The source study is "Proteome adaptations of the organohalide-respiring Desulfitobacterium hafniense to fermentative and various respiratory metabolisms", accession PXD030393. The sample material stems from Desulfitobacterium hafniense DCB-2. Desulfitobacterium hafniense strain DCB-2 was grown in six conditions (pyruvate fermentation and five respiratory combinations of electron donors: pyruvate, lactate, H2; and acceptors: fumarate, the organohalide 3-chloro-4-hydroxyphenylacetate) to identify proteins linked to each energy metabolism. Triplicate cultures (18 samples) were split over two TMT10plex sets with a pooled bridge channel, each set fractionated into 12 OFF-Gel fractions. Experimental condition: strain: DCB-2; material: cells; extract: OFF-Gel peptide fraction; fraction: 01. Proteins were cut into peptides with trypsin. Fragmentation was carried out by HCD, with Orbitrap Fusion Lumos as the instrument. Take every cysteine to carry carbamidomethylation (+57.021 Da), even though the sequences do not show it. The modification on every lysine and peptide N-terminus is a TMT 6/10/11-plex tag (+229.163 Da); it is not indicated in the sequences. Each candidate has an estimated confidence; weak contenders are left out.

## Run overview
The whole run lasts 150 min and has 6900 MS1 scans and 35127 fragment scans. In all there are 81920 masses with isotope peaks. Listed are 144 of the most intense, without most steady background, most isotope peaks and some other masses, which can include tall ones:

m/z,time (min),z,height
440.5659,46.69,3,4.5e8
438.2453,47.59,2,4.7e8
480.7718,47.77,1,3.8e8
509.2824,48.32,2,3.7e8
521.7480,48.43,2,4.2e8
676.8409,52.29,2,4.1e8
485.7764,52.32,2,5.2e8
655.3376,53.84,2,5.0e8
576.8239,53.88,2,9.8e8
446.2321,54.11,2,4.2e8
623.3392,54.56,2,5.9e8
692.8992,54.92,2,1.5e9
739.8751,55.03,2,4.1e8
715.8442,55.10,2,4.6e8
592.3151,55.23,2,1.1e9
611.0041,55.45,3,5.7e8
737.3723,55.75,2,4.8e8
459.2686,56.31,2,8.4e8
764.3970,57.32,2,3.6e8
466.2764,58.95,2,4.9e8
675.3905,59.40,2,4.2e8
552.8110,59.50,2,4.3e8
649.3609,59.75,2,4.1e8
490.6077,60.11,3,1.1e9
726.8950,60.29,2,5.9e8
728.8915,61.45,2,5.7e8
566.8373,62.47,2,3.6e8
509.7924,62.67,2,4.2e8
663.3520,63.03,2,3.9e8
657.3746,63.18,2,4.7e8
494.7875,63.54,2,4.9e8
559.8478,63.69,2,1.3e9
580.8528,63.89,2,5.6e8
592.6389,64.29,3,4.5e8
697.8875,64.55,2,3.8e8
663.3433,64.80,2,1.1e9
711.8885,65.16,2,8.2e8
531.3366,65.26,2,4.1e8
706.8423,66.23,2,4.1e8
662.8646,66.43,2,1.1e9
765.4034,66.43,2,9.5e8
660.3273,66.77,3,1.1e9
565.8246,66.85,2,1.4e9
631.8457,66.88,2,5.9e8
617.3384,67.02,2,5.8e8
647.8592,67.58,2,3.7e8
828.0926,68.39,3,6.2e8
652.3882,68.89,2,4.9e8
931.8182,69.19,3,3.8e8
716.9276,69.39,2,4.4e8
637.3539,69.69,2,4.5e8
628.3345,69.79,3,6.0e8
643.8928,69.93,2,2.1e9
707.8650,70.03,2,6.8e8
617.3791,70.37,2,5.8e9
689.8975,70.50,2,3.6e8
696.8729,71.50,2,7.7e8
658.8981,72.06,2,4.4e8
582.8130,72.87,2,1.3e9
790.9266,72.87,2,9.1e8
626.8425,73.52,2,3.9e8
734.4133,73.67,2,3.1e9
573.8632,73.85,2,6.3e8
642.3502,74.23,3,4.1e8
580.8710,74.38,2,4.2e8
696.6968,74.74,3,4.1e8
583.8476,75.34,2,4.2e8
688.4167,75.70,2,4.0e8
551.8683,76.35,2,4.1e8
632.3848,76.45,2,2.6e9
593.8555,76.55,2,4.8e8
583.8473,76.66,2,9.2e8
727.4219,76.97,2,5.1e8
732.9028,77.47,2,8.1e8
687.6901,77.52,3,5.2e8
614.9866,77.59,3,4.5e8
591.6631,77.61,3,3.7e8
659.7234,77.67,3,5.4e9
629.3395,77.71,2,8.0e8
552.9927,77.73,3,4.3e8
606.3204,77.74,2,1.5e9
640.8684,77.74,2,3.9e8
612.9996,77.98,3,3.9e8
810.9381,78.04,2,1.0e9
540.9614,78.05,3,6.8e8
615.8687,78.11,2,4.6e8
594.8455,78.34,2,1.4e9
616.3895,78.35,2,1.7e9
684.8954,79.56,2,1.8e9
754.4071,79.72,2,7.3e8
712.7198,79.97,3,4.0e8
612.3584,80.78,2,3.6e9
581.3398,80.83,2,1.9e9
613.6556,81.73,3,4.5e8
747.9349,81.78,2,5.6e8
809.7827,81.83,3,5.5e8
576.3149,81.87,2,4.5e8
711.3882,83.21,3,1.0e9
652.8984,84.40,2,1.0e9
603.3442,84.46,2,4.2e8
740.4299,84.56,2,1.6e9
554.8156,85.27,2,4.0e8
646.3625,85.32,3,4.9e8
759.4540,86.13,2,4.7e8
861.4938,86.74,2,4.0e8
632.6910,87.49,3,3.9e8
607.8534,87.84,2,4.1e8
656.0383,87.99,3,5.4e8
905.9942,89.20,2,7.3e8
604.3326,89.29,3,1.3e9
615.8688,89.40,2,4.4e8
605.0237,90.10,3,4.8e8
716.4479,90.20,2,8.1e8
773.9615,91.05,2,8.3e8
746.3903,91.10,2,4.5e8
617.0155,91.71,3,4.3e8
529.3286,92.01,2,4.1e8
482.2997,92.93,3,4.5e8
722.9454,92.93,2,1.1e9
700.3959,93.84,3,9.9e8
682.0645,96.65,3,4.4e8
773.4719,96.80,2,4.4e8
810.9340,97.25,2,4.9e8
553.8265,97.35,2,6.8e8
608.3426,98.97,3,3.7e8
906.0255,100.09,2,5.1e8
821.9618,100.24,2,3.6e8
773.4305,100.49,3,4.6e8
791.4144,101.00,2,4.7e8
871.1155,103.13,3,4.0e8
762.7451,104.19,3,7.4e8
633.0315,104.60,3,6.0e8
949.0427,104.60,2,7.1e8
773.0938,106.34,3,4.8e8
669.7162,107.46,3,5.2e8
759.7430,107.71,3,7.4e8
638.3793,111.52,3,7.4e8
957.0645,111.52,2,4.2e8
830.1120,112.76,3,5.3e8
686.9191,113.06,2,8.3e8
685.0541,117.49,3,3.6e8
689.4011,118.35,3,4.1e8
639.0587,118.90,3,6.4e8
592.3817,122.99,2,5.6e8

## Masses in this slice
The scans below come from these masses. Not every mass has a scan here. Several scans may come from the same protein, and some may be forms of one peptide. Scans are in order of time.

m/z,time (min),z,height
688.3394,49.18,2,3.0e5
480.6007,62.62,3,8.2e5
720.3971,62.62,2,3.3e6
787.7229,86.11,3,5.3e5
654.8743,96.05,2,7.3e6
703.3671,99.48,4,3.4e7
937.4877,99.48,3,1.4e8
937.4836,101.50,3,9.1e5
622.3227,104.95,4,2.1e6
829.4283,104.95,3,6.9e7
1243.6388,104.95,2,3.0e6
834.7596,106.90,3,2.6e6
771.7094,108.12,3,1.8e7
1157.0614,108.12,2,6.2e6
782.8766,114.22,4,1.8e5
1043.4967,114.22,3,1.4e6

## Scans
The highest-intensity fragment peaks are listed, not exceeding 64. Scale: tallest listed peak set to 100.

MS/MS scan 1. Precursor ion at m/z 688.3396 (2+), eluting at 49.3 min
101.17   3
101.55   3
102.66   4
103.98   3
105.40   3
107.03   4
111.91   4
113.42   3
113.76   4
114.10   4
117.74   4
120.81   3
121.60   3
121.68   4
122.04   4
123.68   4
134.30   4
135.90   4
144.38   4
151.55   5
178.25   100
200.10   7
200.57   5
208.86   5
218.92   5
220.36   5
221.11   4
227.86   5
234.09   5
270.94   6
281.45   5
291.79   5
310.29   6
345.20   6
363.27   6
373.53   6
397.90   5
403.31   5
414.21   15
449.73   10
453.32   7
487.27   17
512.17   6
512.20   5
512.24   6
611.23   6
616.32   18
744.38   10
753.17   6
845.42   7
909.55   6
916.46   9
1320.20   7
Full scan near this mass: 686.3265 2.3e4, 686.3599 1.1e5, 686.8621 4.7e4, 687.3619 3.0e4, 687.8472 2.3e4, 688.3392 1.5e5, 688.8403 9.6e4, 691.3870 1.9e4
Leading candidate: DAAEQTAAQAGN
Confidence: firm, 99%
Other candidates: none
Peak annotations: 345.20 [b1] | 487.27 [b3] | 616.32 [b4] | 744.38 [b5] | 845.42 [b6] | 916.46 [b7]

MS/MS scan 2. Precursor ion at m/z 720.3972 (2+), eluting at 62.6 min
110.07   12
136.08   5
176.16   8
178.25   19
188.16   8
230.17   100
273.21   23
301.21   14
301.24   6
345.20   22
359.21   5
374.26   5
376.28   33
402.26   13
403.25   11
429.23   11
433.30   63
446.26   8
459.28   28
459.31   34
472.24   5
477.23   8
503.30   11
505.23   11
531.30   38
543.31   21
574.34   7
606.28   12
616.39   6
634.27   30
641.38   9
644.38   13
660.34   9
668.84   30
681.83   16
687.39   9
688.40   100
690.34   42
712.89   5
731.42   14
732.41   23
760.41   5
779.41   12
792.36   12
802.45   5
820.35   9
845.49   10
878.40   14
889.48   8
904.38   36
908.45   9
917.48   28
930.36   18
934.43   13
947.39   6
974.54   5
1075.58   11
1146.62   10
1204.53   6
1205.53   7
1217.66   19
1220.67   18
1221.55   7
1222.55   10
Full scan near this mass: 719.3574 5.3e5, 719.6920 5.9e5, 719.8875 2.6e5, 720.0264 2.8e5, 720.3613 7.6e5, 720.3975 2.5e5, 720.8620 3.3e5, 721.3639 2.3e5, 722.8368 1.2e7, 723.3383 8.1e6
Leading candidate: ATEISADM[+15.9949]K
Confidence: firm, 99%
Other candidates: none
Peak annotations: 376.28 [y1] | 301.21 [b1] | 402.26 [b2] | 531.30 [b3] | 644.38 [b4] | 731.42 [b5] | 802.45 [b6] | 917.48 [b7] | 459.31 [y2-CH4SO] | 574.34 [y3-CH4SO] | 732.41 [y5-CH4SO] | 845.49 [y6-CH4SO] | 974.54 [y7-CH4SO] | 1075.58 [y8-CH4SO] | 273.21 [a1] | 374.26 [a2] | 503.30 [a3] | 616.39 [a4] | 889.48 [a7] | 688.40 [precursor-CH4SO++] | 230.17 [whole tag]

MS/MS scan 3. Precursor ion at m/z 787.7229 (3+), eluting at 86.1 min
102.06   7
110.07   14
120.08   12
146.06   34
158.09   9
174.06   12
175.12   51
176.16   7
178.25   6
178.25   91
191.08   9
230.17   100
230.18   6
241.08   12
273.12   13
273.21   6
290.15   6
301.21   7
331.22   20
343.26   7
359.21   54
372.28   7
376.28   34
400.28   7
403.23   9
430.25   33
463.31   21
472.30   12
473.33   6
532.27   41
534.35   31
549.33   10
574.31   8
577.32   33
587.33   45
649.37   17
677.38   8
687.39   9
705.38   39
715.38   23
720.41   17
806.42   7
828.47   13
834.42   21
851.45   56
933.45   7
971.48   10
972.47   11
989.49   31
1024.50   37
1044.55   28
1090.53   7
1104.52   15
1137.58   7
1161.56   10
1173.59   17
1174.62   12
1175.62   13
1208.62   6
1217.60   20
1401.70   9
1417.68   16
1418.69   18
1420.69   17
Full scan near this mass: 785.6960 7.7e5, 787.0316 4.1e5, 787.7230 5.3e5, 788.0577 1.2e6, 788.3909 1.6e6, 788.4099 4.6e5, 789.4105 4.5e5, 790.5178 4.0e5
Leading candidate: EAFQEWIAGM[+15.9949]DDADASK at M+3
Confidence: fair, 75%
Other candidates: EAFQEW[+15.9949]IAGMDDADASK at M+3 [speculative, 20%]
Peak annotations, taking the likeliest candidate: 376.28 [y1] | 463.31 [y2] | 534.35 [y3] | 649.37 [y4] | 720.41 [y5] | 359.21 [b1] | 430.25 [b2] | 577.32 [b3] | 705.38 [b4] | 834.42 [b5] | 933.45 [y7-NH3] | 1090.53 [y9-CH4SO] | 1161.56 [y10-CH4SO] | 331.22 [a1] | 549.33 [a3] | 677.38 [a4] | 806.42 [a5] | 102.06 [Imm-E] | 120.08 [Imm-F] | 230.17 [whole tag]

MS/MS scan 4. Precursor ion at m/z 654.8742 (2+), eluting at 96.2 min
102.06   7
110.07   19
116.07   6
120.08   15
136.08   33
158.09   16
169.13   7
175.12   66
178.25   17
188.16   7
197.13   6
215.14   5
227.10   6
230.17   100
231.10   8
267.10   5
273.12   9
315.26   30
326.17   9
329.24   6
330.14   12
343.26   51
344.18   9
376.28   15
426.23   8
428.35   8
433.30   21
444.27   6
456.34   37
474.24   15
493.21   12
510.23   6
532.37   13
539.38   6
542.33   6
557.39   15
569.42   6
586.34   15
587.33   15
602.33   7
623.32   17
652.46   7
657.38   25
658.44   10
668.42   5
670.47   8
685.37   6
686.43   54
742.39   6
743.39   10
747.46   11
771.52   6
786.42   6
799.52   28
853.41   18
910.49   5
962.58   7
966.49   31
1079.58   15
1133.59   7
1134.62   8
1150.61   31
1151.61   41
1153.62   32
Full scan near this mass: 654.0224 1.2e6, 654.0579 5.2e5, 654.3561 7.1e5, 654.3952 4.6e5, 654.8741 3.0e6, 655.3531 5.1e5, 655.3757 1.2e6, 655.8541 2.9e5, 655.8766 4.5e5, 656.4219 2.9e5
Leading candidate: LLTQ[+0.9840]LYGDR
Confidence: fair, 70%
Other candidates: LITQ[+0.9840]LYGDR [speculative, 30%]
Peak annotations, taking the likeliest candidate: 175.12 [y1] | 510.23 [y4] | 623.32 [y5] | 853.41 [y7] | 966.49 [y8] | 343.26 [b1] | 456.34 [b2] | 557.39 [b3] | 686.43 [b4] | 799.52 [b5] | 962.58 [b6] | 1134.62 [b8] | 158.09 [y1-NH3] | 273.12 [y2-NH3] | 330.14 [y3-NH3] | 493.21 [y4-NH3] | 539.38 [b3-H2O] | 668.42 [b4-H2O] | 315.26 [a1] | 428.35 [a2] | 658.44 [a4] | 771.52 [a5] | 197.13 [int LT-H2O] | 215.14 [int LT] | 231.10 [int TQ[+0.9840]] | 326.17 [int LTQ[+0.9840]-H2O] | 344.18 [int LTQ[+0.9840]] | 136.08 [Imm-Y] | 230.17 [whole tag]

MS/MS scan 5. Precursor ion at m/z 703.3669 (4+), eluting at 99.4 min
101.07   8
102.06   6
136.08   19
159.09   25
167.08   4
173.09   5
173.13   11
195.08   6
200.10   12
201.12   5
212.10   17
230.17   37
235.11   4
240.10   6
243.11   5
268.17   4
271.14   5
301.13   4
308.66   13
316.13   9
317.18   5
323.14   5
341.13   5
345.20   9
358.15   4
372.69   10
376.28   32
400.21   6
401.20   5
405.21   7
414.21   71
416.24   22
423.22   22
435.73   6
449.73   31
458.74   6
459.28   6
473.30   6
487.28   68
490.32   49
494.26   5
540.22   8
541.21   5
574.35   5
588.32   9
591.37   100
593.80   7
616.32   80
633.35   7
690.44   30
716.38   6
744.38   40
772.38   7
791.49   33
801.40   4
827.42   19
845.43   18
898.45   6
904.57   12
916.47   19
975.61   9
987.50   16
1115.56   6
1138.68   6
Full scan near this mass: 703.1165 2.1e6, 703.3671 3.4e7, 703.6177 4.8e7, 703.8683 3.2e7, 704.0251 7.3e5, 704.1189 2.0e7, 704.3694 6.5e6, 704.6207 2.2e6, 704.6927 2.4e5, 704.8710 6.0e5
Compared with scan 1, the neutral mass is about 1434.77 Da heavier. Recurring here: that scan's b1, b3, b4, b5, b6 and b7.
Leading candidate: DAAEQTAAQAGNWEYALTVTNK
Confidence: firm, 99%
Other candidates: none
Peak annotations: 376.28 [y1] | 490.32 [y2] | 591.37 [y3] | 690.44 [y4] | 791.49 [y5] | 904.57 [y6] | 975.61 [y7] | 1138.68 [y8] | 345.20 [b1] | 416.24 [b2] | 487.28 [b3] | 616.32 [b4] | 744.38 [b5] | 845.43 [b6] | 916.47 [b7] | 987.50 [b8] | 1115.56 [b9] | 473.30 [y2-NH3] | 574.35 [y3-NH3] | 827.42 [b6-H2O] | 898.45 [b7-H2O] | 459.28 [a3] | 588.32 [a4] | 716.38 [a5] | 173.09 [int TA] | 173.13 [int TV-CO] | 200.10 [int AQ] | 201.12 [int TV] | 235.11 [int YA] | 243.11 [int AGN] | 271.14 [int AAQ] | 301.13 [int NW] | 316.13 [int WE] | 358.15 [int GNW] | 101.07 [Imm-Q] | 102.06 [Imm-E] | 136.08 [Imm-Y] | 159.09 [Imm-W] | 230.17 [whole tag]

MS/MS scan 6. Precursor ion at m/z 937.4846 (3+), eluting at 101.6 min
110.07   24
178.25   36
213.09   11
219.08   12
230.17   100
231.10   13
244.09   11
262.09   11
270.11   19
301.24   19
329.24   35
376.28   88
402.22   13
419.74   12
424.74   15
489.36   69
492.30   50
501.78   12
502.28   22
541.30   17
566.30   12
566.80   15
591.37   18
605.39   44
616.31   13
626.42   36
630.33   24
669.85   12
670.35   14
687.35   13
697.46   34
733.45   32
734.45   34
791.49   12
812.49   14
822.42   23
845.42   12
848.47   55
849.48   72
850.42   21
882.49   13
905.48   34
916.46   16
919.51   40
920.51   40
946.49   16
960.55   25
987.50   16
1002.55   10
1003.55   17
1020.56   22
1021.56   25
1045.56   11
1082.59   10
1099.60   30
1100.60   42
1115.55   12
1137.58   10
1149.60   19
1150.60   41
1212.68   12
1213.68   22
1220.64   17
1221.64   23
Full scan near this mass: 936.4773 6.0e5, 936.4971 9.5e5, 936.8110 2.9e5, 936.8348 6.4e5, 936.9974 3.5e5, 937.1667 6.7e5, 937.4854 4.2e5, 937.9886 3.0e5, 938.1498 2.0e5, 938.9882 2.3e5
Same neutral mass as scan 5, in a different charge state, but 2 min later. The peaks in common include scan 5's b4, b6, b7, b8, b9, y1, y3 and y5.
Leading candidate: DAAEQTAAQAGNWEYALTVTNK
Confidence: good, 90%
Other candidates: none
Peak annotations: 376.28 [y1] | 591.37 [y3] | 791.49 [y5] | 616.31 [b4] | 845.42 [b6] | 916.46 [b7] | 987.50 [b8] | 1115.55 [b9] | 230.17 [whole tag]

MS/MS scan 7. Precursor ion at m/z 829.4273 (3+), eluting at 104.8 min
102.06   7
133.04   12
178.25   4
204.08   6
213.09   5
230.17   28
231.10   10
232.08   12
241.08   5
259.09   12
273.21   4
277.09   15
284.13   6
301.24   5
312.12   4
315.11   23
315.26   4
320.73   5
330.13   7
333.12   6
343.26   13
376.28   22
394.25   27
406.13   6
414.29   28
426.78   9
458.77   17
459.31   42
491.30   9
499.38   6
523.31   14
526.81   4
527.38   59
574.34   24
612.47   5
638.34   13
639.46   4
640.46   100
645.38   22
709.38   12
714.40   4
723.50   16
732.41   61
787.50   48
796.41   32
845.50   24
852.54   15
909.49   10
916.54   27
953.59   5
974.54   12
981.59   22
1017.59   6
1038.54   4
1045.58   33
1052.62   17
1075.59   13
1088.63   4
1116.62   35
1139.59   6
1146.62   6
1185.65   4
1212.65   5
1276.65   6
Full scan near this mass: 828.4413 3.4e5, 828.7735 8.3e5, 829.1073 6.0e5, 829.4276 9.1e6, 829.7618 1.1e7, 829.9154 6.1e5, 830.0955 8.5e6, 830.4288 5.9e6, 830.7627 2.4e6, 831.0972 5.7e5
Leading candidate: LALLM[+15.9949]EEACATEISADM[+15.9949]K
Confidence: firm, 99%
Other candidates: none
Peak annotations: 376.28 [y1] | 523.31 [y2] | 638.34 [y3] | 709.38 [y4] | 796.41 [y5] | 909.49 [y6] | 1038.54 [y7] | 1139.59 [y8] | 343.26 [b1] | 414.29 [b2] | 527.38 [b3] | 640.46 [b4] | 787.50 [b5] | 916.54 [b6] | 1045.58 [b7] | 1116.62 [b8] | 1276.65 [b9] | 459.31 [y2-CH4SO] | 574.34 [y3-CH4SO] | 645.38 [y4-CH4SO] | 732.41 [y5-CH4SO] | 845.50 [y6-CH4SO] | 974.54 [y7-CH4SO] | 1075.59 [y8-CH4SO] | 1146.62 [y9-CH4SO] | 723.50 [b5-CH4SO] | 852.54 [b6-CH4SO] | 981.59 [b7-CH4SO] | 1052.62 [b8-CH4SO] | 1212.65 [b9-CH4SO] | 315.26 [a1] | 499.38 [a3] | 612.47 [a4] | 1017.59 [a7] | 1088.63 [a8] | 204.08 [int AC-CO] | 213.09 [int TE-H2O] | 231.10 [int TE] | 232.08 [int AC] | 241.08 [int EE-H2O] | 259.09 [int EE] | 277.09 [int M[+15.9949]E] | 312.12 [int EEA-H2O] | 315.11 [int CAT-H2O] | 330.13 [int EEA] | 333.12 [int CAT] | 406.13 [int M[+15.9949]EE] | 102.06 [Imm-E] | 133.04 [Imm-C(cam)] | 230.17 [whole tag]

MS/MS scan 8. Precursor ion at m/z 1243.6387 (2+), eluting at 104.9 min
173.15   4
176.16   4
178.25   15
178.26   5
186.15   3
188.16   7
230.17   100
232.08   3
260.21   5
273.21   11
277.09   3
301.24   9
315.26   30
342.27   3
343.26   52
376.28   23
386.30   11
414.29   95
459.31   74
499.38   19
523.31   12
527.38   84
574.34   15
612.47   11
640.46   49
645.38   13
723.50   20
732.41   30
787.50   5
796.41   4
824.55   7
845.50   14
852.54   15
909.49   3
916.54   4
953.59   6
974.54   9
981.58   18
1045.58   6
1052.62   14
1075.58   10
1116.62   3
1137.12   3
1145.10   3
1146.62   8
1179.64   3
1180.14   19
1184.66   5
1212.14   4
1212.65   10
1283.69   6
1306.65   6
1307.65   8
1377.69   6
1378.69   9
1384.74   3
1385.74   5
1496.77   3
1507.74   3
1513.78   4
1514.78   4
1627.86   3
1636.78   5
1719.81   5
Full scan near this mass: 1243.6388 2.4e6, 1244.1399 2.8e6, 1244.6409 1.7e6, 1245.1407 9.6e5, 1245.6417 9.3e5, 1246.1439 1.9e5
Same neutral mass as scan 7, in a different charge state and at about the same time. The peaks in common include that scan's b5, b6, b7, b8, y1, y2, y5 and y6.
Leading candidate: LALLM[+15.9949]EEACATEISADM[+15.9949]K
Confidence: firm, 99%
Other candidates: none
Peak annotations: 376.28 [y1] | 523.31 [y2] | 796.41 [y5] | 909.49 [y6] | 343.26 [b1] | 414.29 [b2] | 527.38 [b3] | 640.46 [b4] | 787.50 [b5] | 916.54 [b6] | 1045.58 [b7] | 1116.62 [b8] | 459.31 [y2-CH4SO] | 574.34 [y3-CH4SO] | 645.38 [y4-CH4SO] | 732.41 [y5-CH4SO] | 845.50 [y6-CH4SO] | 974.54 [y7-CH4SO] | 1075.58 [y8-CH4SO] | 1146.62 [y9-CH4SO] | 1306.65 [y10-CH4SO] | 1377.69 [y11-CH4SO] | 723.50 [b5-CH4SO] | 852.54 [b6-CH4SO] | 981.58 [b7-CH4SO] | 1052.62 [b8-CH4SO] | 1212.65 [b9-CH4SO] | 1283.69 [b10-CH4SO] | 1384.74 [b11-CH4SO] | 1513.78 [b12-CH4SO] | 315.26 [a1] | 386.30 [a2] | 499.38 [a3] | 612.47 [a4] | 232.08 [int AC] | 277.09 [int M[+15.9949]E] | 230.17 [whole tag] | 1307.65 [y10-CH4SO isotope] | 1378.69 [y11-CH4SO isotope] | 1385.74 [b11-CH4SO isotope] | 1514.78 [b12-CH4SO isotope]

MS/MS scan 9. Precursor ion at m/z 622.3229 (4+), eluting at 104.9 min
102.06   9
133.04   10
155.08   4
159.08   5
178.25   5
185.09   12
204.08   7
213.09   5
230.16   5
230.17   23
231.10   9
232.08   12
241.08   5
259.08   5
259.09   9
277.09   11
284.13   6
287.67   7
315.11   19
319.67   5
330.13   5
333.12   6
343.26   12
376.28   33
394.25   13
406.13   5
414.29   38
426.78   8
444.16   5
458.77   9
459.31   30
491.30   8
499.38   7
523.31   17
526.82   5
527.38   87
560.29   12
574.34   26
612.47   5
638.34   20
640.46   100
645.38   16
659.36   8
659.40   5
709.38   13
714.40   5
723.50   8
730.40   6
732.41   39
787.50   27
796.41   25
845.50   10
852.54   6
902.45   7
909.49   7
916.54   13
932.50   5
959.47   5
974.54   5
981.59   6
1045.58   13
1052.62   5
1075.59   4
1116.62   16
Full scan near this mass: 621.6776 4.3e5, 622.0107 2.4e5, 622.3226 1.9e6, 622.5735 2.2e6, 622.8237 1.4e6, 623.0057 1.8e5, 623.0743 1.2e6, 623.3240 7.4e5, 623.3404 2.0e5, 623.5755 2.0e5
The same neutral mass as scan 8, at another charge and at about the same time. The peaks in common include that scan's b5, b6, b7, b8, y1, y2, y5 and y6.
Leading candidate: LALLM[+15.9949]EEACATEISADM[+15.9949]K
Confidence: firm, 99%
Other candidates: none
Peak annotations: 376.28 [y1] | 523.31 [y2] | 638.34 [y3] | 319.67 [y3++] | 709.38 [y4] | 796.41 [y5] | 909.49 [y6] | 343.26 [b1] | 414.29 [b2] | 527.38 [b3] | 640.46 [b4] | 787.50 [b5] | 916.54 [b6] | 1045.58 [b7] | 1116.62 [b8] | 459.31 [y2-CH4SO] | 574.34 [y3-CH4SO] | 287.67 [y3-CH4SO++] | 645.38 [y4-CH4SO] | 732.41 [y5-CH4SO] | 845.50 [y6-CH4SO] | 974.54 [y7-CH4SO] | 1075.59 [y8-CH4SO] | 723.50 [b5-CH4SO] | 852.54 [b6-CH4SO] | 981.59 [b7-CH4SO] | 1052.62 [b8-CH4SO] | 499.38 [a3] | 612.47 [a4] | 159.08 [int SA] | 204.08 [int AC-CO] | 213.09 [int TE-H2O] | 231.10 [int TE] | 232.08 [int AC] | 241.08 [int EE-H2O] | 259.08 [int M[+15.9949]E-H2O] | 259.09 [int EE] | 277.09 [int M[+15.9949]E] | 315.11 [int CAT-H2O] | 330.13 [int EEA] | 333.12 [int CAT] | 406.13 [int M[+15.9949]EE] | 102.06 [Imm-E] | 133.04 [Imm-C(cam)] | 230.17 [whole tag]

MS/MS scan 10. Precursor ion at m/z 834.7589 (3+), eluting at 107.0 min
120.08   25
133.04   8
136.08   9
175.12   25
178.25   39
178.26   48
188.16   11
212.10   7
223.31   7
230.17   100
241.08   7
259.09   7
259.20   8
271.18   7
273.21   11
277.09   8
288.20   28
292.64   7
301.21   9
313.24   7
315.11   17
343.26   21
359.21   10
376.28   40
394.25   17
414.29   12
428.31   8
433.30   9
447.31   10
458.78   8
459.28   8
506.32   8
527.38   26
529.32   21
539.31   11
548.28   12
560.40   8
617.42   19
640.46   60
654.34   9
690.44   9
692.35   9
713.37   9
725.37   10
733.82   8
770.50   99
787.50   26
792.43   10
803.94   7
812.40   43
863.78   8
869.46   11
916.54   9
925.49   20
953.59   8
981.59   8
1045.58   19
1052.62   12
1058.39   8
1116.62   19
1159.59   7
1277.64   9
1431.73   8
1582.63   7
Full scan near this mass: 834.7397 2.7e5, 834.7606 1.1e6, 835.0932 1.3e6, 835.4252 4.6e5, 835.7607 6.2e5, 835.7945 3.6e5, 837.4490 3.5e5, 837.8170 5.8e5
Compared with scan 8, the neutral mass is about 15.99 Da heavier. The peaks in common include scan 8's b2, b3, b4, b5, b6, b7, b8 and y1. Moved by the same mass: scan 8's y2 to 539.31, y5 to 812.40, y6 to 925.49.
Leading candidate: LALLM[+15.9949]EEACATEISADM[+31.9898]K
Confidence: good, 90%
Other candidates: none
Peak annotations: 376.28 [y1] | 539.31 [y2] | 654.34 [y3] | 725.37 [y4] | 812.40 [y5] | 925.49 [y6] | 343.26 [b1] | 414.29 [b2] | 527.38 [b3] | 640.46 [b4] | 787.50 [b5] | 916.54 [b6] | 1045.58 [b7] | 1116.62 [b8] | 981.59 [b7-CH4SO] | 1052.62 [b8-CH4SO] | 133.04 [Imm-C(cam)] | 230.17 [whole tag]

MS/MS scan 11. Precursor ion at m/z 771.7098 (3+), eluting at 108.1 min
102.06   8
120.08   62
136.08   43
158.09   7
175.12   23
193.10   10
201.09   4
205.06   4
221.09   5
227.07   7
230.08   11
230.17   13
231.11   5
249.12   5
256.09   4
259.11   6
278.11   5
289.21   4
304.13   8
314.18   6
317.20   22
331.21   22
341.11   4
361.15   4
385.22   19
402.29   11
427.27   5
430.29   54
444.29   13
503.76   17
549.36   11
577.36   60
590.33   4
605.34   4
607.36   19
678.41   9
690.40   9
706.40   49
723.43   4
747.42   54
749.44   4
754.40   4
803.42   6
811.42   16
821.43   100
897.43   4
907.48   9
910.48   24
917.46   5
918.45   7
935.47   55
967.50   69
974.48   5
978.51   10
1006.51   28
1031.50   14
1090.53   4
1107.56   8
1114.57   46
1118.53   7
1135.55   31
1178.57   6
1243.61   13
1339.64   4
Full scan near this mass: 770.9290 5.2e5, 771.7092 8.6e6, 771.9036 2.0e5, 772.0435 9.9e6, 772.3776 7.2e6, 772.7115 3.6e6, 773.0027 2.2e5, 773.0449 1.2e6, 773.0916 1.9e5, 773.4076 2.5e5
Leading candidate: SLFEDNAEFGYGM[+15.9949]YLGVR
Confidence: firm, 99%
Other candidates: none
Peak annotations: 175.12 [y1] | 331.21 [y3] | 444.29 [y4] | 607.36 [y5] | 754.40 [y6] | 811.42 [y7] | 974.48 [y8] | 1031.50 [y9] | 1178.57 [y10] | 317.20 [b1] | 430.29 [b2] | 577.36 [b3] | 706.40 [b4] | 821.43 [b5] | 935.47 [b6] | 1006.51 [b7] | 1135.55 [b8] | 1339.64 [b10] | 158.09 [y1-NH3] | 314.18 [y3-NH3] | 427.27 [y4-NH3] | 590.33 [y5-NH3] | 690.40 [y6-CH4SO] | 747.42 [y7-CH4SO] | 910.48 [y8-CH4SO] | 967.50 [y9-CH4SO] | 1114.57 [y10-CH4SO] | 1243.61 [y11-CH4SO] | 803.42 [b5-H2O] | 917.46 [b6-H2O] | 918.45 [b6-NH3] | 1118.53 [b8-NH3] | 289.21 [a1] | 402.29 [a2] | 549.36 [a3] | 678.41 [a4] | 907.48 [a6] | 978.51 [a7] | 1107.56 [a8] | 193.10 [int GY-CO] | 201.09 [int AE] | 205.06 [int GM[+15.9949]] | 221.09 [int GY] | 230.08 [int DN] | 278.11 [int GYG] | 102.06 [Imm-E] | 120.08 [Imm-F] | 136.08 [Imm-Y] | 230.17 [whole tag]

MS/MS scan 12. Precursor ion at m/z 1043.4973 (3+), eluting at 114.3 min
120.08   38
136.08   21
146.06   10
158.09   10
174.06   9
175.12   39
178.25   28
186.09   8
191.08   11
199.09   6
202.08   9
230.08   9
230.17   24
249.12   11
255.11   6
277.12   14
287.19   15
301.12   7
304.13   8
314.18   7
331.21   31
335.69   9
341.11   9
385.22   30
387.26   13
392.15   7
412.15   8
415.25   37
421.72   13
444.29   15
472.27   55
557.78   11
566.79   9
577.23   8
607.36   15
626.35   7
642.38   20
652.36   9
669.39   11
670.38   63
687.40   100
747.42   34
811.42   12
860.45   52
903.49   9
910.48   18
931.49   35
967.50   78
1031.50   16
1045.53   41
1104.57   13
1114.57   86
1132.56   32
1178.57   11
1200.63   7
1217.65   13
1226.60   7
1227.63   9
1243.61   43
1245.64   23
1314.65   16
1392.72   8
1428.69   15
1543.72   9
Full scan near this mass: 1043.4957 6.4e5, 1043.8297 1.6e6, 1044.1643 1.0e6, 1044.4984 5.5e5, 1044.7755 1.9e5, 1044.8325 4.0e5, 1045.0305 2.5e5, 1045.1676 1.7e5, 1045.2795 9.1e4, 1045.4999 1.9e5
Against scan 11, the neutral mass is about 815.36 Da heavier. The peaks in common include scan 11's y1, y3, y4, y5, y7, y9 and y10. Shifted by that mass: scan 11's b1 to 1132.56 (b9 here), b2 to 1245.64 (b10 here), b3 to 1392.72 (b11 here).
Leading candidate: GQGPTW[+3.9949]ANSLFEDNAEFGYGM[+15.9949]YLGVR
Confidence: good, 90%
Other candidates: none
Peak annotations: 175.12 [y1] | 331.21 [y3] | 444.29 [y4] | 607.36 [y5] | 811.42 [y7] | 1031.50 [y9] | 1178.57 [y10] | 287.19 [b1] | 415.25 [b2] | 472.27 [b3] | 670.38 [b5] | 860.45 [b6] | 931.49 [b7] | 1045.53 [b8] | 1132.56 [b9] | 1245.64 [b10] | 1392.72 [b11] | 158.09 [y1-NH3] | 314.18 [y3-NH3] | 747.42 [y7-CH4SO] | 910.48 [y8-CH4SO] | 967.50 [y9-CH4SO] | 1114.57 [y10-CH4SO] | 1243.61 [y11-CH4SO] | 1314.65 [y12-CH4SO] | 1428.69 [y13-CH4SO] | 1543.72 [y14-CH4SO] | 652.36 [b5-H2O] | 1227.63 [b10-H2O] | 387.26 [a2] | 642.38 [a5] | 903.49 [a7] | 1104.57 [a9] | 1217.65 [a10] | 186.09 [int QG] | 202.08 [int NS] | 230.08 [int DN] | 249.12 [int FE-CO] | 277.12 [int FE] | 301.12 [int DNA] | 392.15 [int FED] | 120.08 [Imm-F] | 136.08 [Imm-Y] | 230.17 [whole tag]

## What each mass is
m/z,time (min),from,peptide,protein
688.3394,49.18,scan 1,DAAEQTAAQAGN,Pyruvate:ferredoxin oxidoreductase (B8FY18)
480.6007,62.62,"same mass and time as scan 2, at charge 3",ATEISADM[+15.9949]K,Pyruvate:ferredoxin oxidoreductase (B8FY18)
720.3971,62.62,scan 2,ATEISADM[+15.9949]K,Pyruvate:ferredoxin oxidoreductase (B8FY18)
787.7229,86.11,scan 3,EAFQEWIAGM[+15.9949]DDADASK at M+3 (site uncertain),Pyruvate:ferredoxin oxidoreductase (B8FY18)
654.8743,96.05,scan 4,LLTQ[+0.9840]LYGDR (I or L uncertain),Pyruvate:ferredoxin oxidoreductase (B8FY18)
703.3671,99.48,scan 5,DAAEQTAAQAGNWEYALTVTNK,Pyruvate:ferredoxin oxidoreductase (B8FY18)
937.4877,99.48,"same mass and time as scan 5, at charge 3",DAAEQTAAQAGNWEYALTVTNK,Pyruvate:ferredoxin oxidoreductase (B8FY18)
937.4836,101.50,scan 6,DAAEQTAAQAGNWEYALTVTNK,Pyruvate:ferredoxin oxidoreductase (B8FY18)
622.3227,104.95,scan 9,LALLM[+15.9949]EEACATEISADM[+15.9949]K,Pyruvate:ferredoxin oxidoreductase (B8FY18)
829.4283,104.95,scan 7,LALLM[+15.9949]EEACATEISADM[+15.9949]K,Pyruvate:ferredoxin oxidoreductase (B8FY18)
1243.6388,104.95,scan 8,LALLM[+15.9949]EEACATEISADM[+15.9949]K,Pyruvate:ferredoxin oxidoreductase (B8FY18)
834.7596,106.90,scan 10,LALLM[+15.9949]EEACATEISADM[+31.9898]K,Pyruvate:ferredoxin oxidoreductase (B8FY18)
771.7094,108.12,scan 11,SLFEDNAEFGYGM[+15.9949]YLGVR,Pyruvate:ferredoxin oxidoreductase (B8FY18)
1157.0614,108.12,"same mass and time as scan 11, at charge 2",SLFEDNAEFGYGM[+15.9949]YLGVR,Pyruvate:ferredoxin oxidoreductase (B8FY18)
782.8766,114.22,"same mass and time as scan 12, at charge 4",GQGPTW[+3.9949]ANSLFEDNAEFGYGM[+15.9949]YLGVR,Pyruvate:ferredoxin oxidoreductase (B8FY18)
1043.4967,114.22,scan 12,GQGPTW[+3.9949]ANSLFEDNAEFGYGM[+15.9949]YLGVR,Pyruvate:ferredoxin oxidoreductase (B8FY18)

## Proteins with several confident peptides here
- Scans 1, 2, 3, 4, 5, 6, 7, 8, 9, 10, 11 and 12: 8 peptides of Pyruvate:ferredoxin oxidoreductase (Dhaf_0054, B8FY18). These scans cover residues 768-789, 825-833, 861-886 and 892-926 of its 1176 residues.